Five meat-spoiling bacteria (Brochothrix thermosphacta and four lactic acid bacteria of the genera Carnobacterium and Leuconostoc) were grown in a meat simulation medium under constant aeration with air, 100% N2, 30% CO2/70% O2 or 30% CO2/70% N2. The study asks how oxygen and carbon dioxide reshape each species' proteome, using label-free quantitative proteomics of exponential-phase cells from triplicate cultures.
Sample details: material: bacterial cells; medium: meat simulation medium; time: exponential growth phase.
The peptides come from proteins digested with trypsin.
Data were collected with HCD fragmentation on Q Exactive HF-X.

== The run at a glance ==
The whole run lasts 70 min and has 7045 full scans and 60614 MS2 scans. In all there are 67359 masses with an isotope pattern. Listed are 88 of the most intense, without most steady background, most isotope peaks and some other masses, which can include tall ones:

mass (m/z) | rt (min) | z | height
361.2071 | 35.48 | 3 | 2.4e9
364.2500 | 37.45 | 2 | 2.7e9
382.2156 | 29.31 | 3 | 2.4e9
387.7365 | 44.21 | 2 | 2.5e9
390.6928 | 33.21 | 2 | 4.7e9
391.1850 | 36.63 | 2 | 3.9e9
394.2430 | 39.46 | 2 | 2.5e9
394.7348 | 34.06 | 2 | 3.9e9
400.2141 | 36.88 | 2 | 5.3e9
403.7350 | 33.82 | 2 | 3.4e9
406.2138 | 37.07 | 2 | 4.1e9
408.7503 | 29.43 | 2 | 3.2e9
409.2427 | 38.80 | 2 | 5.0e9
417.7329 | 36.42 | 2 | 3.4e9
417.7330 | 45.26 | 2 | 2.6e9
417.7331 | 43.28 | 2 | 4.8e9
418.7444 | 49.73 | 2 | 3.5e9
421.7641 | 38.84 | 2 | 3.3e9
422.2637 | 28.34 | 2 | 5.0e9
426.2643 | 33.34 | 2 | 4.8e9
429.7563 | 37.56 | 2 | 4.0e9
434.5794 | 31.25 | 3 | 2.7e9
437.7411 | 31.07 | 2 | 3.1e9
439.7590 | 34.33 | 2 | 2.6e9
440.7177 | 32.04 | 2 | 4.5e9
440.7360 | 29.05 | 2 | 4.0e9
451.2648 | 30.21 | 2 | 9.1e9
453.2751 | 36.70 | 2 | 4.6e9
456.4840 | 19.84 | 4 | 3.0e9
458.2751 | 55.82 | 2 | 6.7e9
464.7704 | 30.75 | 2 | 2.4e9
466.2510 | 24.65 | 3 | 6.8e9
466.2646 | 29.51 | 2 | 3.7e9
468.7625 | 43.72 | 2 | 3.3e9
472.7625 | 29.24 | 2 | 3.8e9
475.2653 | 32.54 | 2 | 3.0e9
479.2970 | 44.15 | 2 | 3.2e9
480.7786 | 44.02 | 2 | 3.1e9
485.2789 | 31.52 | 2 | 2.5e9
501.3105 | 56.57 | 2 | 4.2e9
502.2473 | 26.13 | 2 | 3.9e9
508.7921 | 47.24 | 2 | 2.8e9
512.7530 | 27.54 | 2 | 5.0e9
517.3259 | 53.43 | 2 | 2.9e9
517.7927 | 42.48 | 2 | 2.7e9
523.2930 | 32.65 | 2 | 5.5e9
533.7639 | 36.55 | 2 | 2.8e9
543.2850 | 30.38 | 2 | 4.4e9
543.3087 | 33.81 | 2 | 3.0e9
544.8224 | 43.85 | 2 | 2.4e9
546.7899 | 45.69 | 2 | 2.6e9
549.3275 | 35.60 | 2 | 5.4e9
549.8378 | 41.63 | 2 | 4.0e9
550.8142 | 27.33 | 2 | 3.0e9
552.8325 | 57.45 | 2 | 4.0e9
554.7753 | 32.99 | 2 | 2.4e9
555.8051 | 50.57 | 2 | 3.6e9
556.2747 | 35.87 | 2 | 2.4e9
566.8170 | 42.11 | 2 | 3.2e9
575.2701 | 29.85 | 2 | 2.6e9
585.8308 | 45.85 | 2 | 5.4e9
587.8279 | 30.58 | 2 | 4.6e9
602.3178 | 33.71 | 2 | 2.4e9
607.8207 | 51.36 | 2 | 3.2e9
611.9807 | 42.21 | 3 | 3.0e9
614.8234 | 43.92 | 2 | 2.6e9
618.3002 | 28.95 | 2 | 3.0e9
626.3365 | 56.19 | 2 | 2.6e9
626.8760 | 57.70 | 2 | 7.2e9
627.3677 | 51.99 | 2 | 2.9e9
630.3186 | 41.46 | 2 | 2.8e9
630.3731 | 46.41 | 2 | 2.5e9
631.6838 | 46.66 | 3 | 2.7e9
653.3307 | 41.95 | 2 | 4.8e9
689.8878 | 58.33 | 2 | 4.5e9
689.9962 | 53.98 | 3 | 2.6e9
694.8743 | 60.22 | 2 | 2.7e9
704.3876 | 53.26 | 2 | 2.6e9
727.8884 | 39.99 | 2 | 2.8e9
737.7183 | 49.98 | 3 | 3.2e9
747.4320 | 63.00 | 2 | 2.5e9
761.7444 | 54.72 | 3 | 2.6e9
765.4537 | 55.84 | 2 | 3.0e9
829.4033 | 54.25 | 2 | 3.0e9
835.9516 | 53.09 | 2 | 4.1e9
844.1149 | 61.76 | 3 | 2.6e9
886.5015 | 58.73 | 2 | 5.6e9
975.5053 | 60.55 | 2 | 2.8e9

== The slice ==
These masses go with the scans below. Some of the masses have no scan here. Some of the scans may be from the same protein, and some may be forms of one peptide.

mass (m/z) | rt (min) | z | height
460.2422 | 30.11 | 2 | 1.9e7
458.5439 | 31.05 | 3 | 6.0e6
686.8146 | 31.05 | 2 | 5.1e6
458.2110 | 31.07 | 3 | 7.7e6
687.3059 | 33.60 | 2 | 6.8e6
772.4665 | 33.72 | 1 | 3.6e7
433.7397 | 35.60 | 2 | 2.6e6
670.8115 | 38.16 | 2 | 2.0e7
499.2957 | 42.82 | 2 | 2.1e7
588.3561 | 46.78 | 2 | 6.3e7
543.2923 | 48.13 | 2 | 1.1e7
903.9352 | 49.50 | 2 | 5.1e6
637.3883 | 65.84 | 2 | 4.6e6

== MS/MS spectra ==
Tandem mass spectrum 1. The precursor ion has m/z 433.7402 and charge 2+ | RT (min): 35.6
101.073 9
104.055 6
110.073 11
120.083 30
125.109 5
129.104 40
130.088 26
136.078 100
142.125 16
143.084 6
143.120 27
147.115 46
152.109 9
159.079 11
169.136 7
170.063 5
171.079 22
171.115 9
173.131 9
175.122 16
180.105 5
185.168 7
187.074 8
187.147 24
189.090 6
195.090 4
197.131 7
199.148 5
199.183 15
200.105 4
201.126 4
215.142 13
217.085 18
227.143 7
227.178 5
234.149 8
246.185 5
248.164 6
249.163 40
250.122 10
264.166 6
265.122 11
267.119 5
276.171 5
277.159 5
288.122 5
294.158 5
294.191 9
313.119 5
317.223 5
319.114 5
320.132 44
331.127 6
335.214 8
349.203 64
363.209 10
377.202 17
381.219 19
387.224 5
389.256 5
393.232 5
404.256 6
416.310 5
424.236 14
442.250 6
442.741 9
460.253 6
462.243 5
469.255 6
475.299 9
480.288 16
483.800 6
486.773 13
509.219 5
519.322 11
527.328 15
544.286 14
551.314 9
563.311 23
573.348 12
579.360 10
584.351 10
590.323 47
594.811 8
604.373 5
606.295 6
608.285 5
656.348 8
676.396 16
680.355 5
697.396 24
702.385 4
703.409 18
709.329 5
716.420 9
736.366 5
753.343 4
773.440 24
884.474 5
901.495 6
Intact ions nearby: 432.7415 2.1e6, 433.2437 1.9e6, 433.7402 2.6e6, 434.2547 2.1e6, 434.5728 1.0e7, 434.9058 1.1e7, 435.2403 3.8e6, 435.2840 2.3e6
Interpretation: unassigned

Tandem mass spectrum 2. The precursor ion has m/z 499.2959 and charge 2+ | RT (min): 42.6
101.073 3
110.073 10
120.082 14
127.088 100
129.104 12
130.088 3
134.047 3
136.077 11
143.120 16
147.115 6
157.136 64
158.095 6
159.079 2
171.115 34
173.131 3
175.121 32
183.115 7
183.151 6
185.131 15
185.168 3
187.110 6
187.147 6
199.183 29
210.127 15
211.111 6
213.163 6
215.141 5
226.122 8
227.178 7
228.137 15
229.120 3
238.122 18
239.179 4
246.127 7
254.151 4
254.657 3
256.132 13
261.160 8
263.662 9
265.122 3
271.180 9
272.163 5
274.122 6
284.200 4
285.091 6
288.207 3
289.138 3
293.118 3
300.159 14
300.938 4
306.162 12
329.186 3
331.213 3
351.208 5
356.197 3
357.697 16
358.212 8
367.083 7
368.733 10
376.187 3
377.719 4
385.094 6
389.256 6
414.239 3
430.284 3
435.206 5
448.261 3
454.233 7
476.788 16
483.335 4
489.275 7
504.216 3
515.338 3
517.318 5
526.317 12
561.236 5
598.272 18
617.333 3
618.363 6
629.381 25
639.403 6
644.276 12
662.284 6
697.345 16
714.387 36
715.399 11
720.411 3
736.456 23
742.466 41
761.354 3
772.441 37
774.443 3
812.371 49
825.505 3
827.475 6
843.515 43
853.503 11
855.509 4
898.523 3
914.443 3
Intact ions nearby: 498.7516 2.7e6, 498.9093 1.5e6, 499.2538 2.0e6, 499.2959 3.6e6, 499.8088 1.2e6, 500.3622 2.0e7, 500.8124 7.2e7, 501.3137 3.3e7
Interpretation: VALPQLDNK (99%)
Protein: Peptidyl-prolyl cis-trans isomerase (KIJ12_08330, A0A9Q3SY78)
Identified fragments:
  714.387 y(6)
  171.115 b(2)
  143.120 a(2)
  357.697 y(6)++
  129.104 y(1)-H2O
  261.160 y(2)
  489.275 y(4)
  827.475 y(7)
  147.115 y(1)
  284.200 b(3)
  376.187 y(3)
  414.239 y(7)++
  617.333 y(5)
  101.073 imm Q
  130.088 y(1)-NH3

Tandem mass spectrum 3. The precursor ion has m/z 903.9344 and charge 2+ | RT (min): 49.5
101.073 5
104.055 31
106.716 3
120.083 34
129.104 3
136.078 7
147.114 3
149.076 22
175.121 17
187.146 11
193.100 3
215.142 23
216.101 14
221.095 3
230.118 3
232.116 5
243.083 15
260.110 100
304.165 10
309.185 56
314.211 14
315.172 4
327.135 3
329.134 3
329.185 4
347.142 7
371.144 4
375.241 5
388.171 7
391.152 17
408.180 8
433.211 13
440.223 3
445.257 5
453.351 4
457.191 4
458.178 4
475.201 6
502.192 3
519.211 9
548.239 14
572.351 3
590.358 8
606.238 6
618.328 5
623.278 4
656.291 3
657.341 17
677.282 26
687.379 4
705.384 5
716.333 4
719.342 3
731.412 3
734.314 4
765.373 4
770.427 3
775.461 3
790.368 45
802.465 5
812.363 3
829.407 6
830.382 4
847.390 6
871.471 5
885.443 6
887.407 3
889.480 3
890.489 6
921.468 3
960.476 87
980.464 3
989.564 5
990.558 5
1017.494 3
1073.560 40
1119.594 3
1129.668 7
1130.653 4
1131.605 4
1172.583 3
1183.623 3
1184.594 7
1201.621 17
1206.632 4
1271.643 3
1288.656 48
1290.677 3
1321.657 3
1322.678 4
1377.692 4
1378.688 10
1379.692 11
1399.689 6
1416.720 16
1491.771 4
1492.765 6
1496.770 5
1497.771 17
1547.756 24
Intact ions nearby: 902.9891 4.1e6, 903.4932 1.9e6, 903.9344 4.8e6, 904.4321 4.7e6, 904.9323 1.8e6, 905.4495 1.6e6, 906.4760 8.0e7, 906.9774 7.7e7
Interpretation: MQMQSQLGIIEDEER (99%)
Protein: Transcriptional regulator (C122C_1272, A0A9Q3SXV9)
Identified fragments:
  260.110 b(2)
  960.476 y(8)
  1288.656 y(11)
  790.368 y(6)
  1073.560 y(9)
  104.055 imm M
  677.282 y(5)
  1547.756 y(13)
  391.152 b(3)
  1201.621 y(10)
  175.121 y(1)
  1416.720 y(12)
  243.083 b(2)-NH3
  548.239 y(4)
  216.101 QS internal
  433.211 y(3)
  304.165 y(2)
  519.211 b(4)
  1184.594 y(10)-NH3
  347.142 MQS internal
  388.171 QMQ internal
  475.201 QMQS internal
  847.390 b(7)
  885.443 y(7)-H2O
  1399.689 y(12)-NH3
  829.407 y(14)-H2O++
  232.116 a(2)
  101.073 imm Q
  329.185 SQL internal
  765.373 y(13)-H2O++
  329.134 MQS-H2O internal
  1017.494 b(9)

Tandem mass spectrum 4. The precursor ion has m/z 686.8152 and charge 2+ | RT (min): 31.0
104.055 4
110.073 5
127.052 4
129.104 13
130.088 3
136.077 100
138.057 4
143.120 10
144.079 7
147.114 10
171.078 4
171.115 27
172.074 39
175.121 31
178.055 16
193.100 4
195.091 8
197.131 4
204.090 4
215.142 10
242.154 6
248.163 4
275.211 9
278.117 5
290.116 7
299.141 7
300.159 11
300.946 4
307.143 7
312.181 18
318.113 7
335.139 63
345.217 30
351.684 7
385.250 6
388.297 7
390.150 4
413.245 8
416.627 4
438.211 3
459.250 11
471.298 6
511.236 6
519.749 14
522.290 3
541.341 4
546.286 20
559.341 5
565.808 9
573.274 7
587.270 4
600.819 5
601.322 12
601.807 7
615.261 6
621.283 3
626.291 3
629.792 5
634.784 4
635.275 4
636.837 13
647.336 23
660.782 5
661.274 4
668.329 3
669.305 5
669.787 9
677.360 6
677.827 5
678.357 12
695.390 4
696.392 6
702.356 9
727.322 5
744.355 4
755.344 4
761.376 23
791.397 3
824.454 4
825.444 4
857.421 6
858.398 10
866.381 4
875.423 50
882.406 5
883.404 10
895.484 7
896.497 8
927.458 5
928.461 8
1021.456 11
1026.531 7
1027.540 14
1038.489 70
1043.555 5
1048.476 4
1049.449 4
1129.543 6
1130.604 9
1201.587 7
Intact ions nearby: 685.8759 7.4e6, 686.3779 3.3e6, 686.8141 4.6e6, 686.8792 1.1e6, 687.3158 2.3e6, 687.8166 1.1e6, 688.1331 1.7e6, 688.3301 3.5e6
Interpretation: NGYYNNTSFHR (99%)
Protein: Peptidyl-prolyl cis-trans isomerase (KIJ12_08330, A0A9Q3SY78)
Identified fragments:
  136.077 imm Y
  1038.489 y(8)
  335.139 b(3)
  875.423 y(7)
  172.074 b(2)
  175.121 y(1)
  761.376 y(6)
  647.336 y(5)
  546.286 y(4)
  312.181 y(2)
  519.749 y(8)++
  459.250 y(3)
  1021.456 y(8)-NH3
  858.398 y(7)-NH3
  144.079 a(2)
  307.143 a(3)
  318.113 b(3)-NH3
  511.236 y(8)-NH3++
  857.421 y(7)-H2O
  629.792 y(10)++
  278.117 YN internal
  110.073 imm H
  744.355 y(6)-NH3
  438.211 y(7)++
  621.283 y(10)-NH3++

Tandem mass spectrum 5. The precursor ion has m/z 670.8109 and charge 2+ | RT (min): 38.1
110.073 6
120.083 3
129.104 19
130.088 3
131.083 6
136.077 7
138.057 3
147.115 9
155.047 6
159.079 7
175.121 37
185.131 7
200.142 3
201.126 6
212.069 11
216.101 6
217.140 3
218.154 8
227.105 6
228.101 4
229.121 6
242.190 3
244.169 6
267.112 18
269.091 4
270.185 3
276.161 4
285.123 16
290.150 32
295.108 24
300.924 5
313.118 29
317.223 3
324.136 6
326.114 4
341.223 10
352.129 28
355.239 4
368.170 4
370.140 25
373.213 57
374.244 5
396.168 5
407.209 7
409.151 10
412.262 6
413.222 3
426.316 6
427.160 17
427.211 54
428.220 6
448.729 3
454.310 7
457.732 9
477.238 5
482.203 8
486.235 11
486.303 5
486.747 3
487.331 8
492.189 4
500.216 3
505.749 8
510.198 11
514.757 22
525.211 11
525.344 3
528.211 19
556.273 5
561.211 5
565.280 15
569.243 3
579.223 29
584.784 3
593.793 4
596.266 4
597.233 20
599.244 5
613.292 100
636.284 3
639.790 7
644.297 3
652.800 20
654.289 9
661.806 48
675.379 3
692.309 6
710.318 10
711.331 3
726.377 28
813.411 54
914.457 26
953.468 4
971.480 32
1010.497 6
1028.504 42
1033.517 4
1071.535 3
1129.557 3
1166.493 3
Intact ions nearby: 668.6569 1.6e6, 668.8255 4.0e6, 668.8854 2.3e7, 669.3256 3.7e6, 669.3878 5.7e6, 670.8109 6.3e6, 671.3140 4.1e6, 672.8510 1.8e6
Interpretation: GN[Ammonia-loss]GTGGTSIWHDR (75%)
Protein: Peptidyl-prolyl cis-trans isomerase (KIJ12_08330, A0A9Q3SY78), if the peptide is right
Identified fragments:
  613.292 y(4)
  813.411 y(6)
  427.211 y(3)
  661.806 precursor-H2O++
  1028.504 y(9)
  175.121 y(1)
  971.480 y(8)
  290.150 y(2)
  313.118 b(4)
  352.129 b(5)-H2O
  726.377 y(5)
  914.457 y(7)
  370.140 b(5)
  295.108 b(4)-H2O
  514.757 y(9)++
  597.233 b(8)-H2O
  528.211 b(7)
  427.160 b(6)
  285.123 a(4)
  565.280 y(10)++
  510.198 b(7)-H2O
  212.069 b(3)
  710.318 b(9)-H2O
  409.151 b(6)-H2O
  457.732 y(7)++
  505.749 y(9)-H2O++
  159.079 GT internal
  407.209 y(6)++
  155.047 b(2)
  110.073 imm H
  131.083 GT-CO internal
  216.101 GTG internal
  1010.497 y(9)-H2O
  201.126 SI internal
  477.238 y(8)-H2O++
  556.273 y(10)-H2O++
  593.793 y(11)++
  953.468 y(8)-H2O
  596.266 y(4)-NH3
  1166.493 b(12)
  584.784 y(11)-H2O++
  500.216 a(7)
  448.729 y(7)-H2O++
  1129.557 y(10)

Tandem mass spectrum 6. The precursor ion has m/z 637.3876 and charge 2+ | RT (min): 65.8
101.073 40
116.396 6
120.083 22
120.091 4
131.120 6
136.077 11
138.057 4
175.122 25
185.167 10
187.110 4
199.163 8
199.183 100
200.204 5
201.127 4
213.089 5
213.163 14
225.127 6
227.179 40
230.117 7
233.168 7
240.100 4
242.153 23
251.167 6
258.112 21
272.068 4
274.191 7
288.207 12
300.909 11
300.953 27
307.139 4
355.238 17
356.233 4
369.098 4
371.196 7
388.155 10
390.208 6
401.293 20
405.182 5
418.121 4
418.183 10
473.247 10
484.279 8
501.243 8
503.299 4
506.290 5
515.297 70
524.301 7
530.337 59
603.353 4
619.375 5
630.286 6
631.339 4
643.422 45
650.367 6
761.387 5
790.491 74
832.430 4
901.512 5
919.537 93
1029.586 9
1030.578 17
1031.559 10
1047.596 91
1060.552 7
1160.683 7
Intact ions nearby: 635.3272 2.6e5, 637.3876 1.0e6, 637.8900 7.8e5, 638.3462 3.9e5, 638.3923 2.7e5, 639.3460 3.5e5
Interpretation: LLQEFIELLR (99%)
Protein: Transcriptional regulator (C122C_1272, A0A9Q3SXV9)
Identified fragments:
  199.183 a(2)
  919.537 y(7)
  1047.596 y(8)
  790.491 y(6)
  515.297 y(8)-H2O++
  530.337 y(4)
  643.422 y(5)
  101.073 imm Q
  227.179 b(2)
  175.122 y(1)
  242.153 LQ internal
  120.083 imm F
  258.112 QE internal
  401.293 y(3)
  1030.578 y(8)-NH3
  355.238 b(3)
  288.207 y(2)
  1029.586 y(8)-H2O
  484.279 b(4)
  1160.683 y(9)
  524.301 y(8)++
  230.117 QE-CO internal
  371.196 LQE internal
  390.208 EFI internal
  405.182 QEF internal
  240.100 QE-H2O internal

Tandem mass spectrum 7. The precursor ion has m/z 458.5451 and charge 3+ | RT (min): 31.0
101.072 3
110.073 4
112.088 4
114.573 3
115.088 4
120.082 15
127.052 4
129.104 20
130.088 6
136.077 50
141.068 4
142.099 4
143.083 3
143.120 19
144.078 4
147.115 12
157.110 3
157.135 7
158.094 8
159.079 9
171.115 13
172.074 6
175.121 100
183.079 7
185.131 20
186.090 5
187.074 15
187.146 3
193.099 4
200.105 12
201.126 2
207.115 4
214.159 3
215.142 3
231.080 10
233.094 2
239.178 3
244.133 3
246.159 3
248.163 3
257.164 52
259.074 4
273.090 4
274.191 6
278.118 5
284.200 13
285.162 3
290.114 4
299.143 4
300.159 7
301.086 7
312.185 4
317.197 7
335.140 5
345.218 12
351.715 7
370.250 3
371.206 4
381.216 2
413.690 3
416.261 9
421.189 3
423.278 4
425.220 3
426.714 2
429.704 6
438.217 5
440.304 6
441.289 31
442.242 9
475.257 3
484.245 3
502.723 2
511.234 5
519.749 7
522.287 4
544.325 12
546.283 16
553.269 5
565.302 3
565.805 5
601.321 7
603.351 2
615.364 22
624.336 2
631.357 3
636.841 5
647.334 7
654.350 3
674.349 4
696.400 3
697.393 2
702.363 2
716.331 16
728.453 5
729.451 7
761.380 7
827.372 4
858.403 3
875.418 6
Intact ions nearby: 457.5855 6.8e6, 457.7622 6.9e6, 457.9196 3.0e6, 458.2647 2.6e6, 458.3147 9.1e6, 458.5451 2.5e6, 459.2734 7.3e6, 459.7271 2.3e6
Interpretation: NGYYNNTSFHR isolated at M+1 (99%)
Protein: Peptidyl-prolyl cis-trans isomerase (KIJ12_08330, A0A9Q3SY78)
Identified fragments:
  175.121 y(1)
  136.077 imm Y
  546.283 y(4)
  120.082 imm F
  158.094 y(1)-NH3
  647.334 y(5)
  519.749 y(8)++
  761.380 y(6)
  172.074 b(2)
  429.704 y(7)-NH3++
  875.418 y(7)
  511.234 y(8)-NH3++
  438.217 y(7)++
  335.140 b(3)
  144.078 a(2)
  312.185 y(2)
  110.073 imm H
  112.088 imm R-NH3
  157.110 y(1)-H2O
  858.403 y(7)-NH3

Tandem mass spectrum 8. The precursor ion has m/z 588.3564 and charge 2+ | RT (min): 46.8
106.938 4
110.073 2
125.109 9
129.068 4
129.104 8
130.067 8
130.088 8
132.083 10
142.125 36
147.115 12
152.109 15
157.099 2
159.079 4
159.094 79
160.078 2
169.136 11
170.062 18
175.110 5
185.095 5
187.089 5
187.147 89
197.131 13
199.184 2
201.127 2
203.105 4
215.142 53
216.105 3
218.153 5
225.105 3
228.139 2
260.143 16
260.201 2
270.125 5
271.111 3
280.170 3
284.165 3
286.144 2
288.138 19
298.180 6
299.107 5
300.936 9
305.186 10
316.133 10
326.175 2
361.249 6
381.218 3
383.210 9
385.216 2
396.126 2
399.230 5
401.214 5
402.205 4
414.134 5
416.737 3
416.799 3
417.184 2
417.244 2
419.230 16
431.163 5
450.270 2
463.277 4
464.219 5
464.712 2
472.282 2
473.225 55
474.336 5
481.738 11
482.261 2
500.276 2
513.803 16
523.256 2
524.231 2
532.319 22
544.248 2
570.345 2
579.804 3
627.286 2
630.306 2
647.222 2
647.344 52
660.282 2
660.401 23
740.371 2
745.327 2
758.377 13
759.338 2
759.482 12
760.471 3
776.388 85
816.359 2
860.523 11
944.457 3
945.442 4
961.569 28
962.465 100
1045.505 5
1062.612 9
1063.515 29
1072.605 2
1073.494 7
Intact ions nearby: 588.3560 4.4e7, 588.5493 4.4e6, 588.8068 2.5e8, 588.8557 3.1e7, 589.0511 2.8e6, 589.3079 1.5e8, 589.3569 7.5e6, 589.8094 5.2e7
Interpretation: ITTTVGEITLK (99%)
Protein: Peptidyl-prolyl cis-trans isomerase (KIJ12_08330, A0A9Q3SY78)
Identified fragments:
  187.147 a(2)
  215.142 b(2)
  961.569 y(9)
  660.401 y(6)
  197.131 b(2)-H2O
  147.115 y(1)
  860.523 y(8)
  1062.612 y(10)
  129.104 y(1)-H2O
  130.088 y(1)-NH3
  361.249 y(3)
  298.180 b(3)-H2O
  399.230 b(4)-H2O
  474.336 y(4)
  286.144 VGE internal
  472.282 y(9)-H2O++
  260.201 y(2)
  417.244 b(4)
Probably mixed in: LTWEDLNSAK, 2+, precursor 588.81. Ions: y(2) 218.153, y(3) 305.186, y(4) 419.230, y(5) 532.319, y(6) 647.344, b(6) 758.377, y(7) 776.388, y(8) 962.465, y(9) 1063.515

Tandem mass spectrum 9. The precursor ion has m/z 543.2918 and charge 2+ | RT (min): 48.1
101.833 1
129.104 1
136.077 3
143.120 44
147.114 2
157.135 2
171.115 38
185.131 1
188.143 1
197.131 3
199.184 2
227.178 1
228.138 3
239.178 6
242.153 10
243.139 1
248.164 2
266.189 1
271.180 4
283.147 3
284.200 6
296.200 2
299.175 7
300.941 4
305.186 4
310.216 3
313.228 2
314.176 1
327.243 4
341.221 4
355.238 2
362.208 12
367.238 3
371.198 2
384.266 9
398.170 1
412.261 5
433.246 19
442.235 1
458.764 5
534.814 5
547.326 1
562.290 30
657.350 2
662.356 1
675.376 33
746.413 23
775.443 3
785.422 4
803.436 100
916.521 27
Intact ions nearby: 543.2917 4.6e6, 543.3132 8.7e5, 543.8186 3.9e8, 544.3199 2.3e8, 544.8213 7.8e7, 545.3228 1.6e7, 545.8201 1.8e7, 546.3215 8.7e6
Interpretation: none found

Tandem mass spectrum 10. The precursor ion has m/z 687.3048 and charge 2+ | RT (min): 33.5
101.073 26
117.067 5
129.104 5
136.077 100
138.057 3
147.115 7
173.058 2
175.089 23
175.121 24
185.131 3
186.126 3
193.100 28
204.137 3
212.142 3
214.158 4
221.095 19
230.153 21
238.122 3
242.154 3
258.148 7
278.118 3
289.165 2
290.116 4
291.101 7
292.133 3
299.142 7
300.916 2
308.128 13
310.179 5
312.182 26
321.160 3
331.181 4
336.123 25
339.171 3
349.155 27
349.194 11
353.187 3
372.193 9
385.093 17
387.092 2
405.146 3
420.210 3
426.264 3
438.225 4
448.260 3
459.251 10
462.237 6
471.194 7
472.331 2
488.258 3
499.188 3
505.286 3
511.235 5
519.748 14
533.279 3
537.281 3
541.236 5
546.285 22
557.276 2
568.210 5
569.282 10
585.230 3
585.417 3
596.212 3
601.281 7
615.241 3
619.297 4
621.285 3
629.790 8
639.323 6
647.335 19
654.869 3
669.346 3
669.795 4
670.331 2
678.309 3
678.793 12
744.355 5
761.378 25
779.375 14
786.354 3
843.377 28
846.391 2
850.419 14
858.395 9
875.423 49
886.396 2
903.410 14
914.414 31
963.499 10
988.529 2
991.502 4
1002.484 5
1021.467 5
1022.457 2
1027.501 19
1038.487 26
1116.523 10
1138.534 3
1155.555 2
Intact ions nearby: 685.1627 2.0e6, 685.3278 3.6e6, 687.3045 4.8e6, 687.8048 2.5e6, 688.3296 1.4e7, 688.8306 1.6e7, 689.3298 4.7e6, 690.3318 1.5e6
Interpretation: [Formyl]-SGYYNNTSFHR (60%) / S[Formyl]GYYNNTSFHR (30%)
Protein: a variant or close relative of Peptidyl-prolyl cis-trans isomerase (KIJ12_08330, A0A9Q3SY78)
Identified fragments for the leading candidate:
  136.077 imm Y
  875.423 y(7)
  193.100 GY-CO internal
  1038.487 y(8)
  312.182 y(2)
  761.378 y(6)
  336.123 b(3)
  175.121 y(1)
  546.285 y(4)
  647.335 y(5)
  221.095 GY internal
  519.748 y(8)++
  308.128 a(3)
  678.793 precursor-NH3++
  459.251 y(3)
  858.395 y(7)-NH3
  629.790 y(10)++
  471.194 a(4)
  601.281 y(9)++
  1021.467 y(8)-NH3
  511.235 y(8)-NH3++
  744.355 y(6)-NH3
  278.118 YN internal
  499.188 b(4)
  596.212 b(5)-NH3
  173.058 b(2)

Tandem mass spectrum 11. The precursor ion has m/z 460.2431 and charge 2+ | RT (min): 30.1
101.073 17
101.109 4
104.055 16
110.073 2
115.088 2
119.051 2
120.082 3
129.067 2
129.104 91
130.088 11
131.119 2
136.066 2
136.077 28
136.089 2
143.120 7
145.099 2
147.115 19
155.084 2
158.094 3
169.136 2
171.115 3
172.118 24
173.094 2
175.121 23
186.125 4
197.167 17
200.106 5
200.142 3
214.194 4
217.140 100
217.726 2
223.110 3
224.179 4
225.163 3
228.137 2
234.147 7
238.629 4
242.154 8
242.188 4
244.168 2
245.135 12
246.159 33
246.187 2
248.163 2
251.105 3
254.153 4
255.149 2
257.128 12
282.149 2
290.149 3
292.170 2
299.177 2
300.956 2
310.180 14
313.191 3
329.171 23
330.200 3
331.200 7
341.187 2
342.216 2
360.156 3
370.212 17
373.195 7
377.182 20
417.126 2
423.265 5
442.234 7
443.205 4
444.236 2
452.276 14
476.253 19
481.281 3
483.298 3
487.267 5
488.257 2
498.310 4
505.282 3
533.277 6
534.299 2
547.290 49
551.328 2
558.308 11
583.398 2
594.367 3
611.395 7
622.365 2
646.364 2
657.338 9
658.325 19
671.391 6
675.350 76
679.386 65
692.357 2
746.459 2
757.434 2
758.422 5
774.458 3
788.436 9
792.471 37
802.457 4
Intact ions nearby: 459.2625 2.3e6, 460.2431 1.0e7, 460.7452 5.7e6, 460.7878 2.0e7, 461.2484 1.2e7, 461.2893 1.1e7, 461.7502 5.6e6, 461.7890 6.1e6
Interpretation: MIQAVSDR (99%)
Protein: Transcriptional regulator (C122C_1272, A0A9Q3SXV9)
Identified fragments:
  217.140 a(2)
  675.350 y(6)
  547.290 y(5)
  329.171 y(6)-H2O++
  175.121 y(1)
  377.182 y(3)
  476.253 y(4)
  658.325 y(6)-NH3
  101.073 imm Q
  104.055 imm M
  245.135 b(2)
  657.338 y(6)-H2O
  788.436 y(7)
  373.195 b(3)
  238.629 y(4)++
  290.149 y(2)
  313.191 IQA internal
  158.094 y(1)-NH3
  360.156 y(3)-NH3
  444.236 b(4)
  299.177 QAV internal
Probably mixed in: KIGAQLYK, 2+, precursor 460.79. Ions: y(1) 147.115, b(2) 242.188, y(2) 310.180, y(3) 423.265, b(5) 498.310, y(4) 551.328, b(6) 611.395, y(5) 622.365, y(6) 679.386, b(7) 774.458, y(7) 792.471

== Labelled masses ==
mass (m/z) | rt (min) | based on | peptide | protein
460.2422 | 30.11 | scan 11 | MIQAVSDR | Transcriptional regulator (A0A9Q3SXV9)
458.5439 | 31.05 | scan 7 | NGYYNNTSFHR isolated at M+1 | Peptidyl-prolyl cis-trans isomerase (A0A9Q3SY78)
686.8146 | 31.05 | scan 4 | NGYYNNTSFHR | Peptidyl-prolyl cis-trans isomerase (A0A9Q3SY78)
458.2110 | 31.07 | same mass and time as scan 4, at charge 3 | NGYYNNTSFHR | Peptidyl-prolyl cis-trans isomerase (A0A9Q3SY78)
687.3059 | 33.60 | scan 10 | [Formyl]-SGYYNNTSFHR (site uncertain) | a variant or close relative of Peptidyl-prolyl cis-trans isomerase (A0A9Q3SY78)
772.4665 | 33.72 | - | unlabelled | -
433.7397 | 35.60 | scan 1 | unlabelled | -
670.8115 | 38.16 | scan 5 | GN[Ammonia-loss]GTGGTSIWHDR (uncertain) | Peptidyl-prolyl cis-trans isomerase (A0A9Q3SY78), if the peptide is right
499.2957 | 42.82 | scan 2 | VALPQLDNK | Peptidyl-prolyl cis-trans isomerase (A0A9Q3SY78)
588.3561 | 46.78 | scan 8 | ITTTVGEITLK | Peptidyl-prolyl cis-trans isomerase (A0A9Q3SY78)
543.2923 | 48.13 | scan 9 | unlabelled | -
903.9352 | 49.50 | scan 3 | MQMQSQLGIIEDEER | Transcriptional regulator (A0A9Q3SXV9)
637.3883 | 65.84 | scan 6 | LLQEFIELLR | Transcriptional regulator (A0A9Q3SXV9)

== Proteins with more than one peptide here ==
- Scans 2, 4, 7, 8 and 10: 4 peptides of Peptidyl-prolyl cis-trans isomerase (KIJ12_08330, A0A9Q3SY78) or of its close relatives. Scan 5 may belong here too.
- Scans 3, 6 and 11: 3 peptides of Transcriptional regulator (C122C_1272, A0A9Q3SXV9). These scans cover residues 81-88, 114-128 and 162-171 of its 191 residues.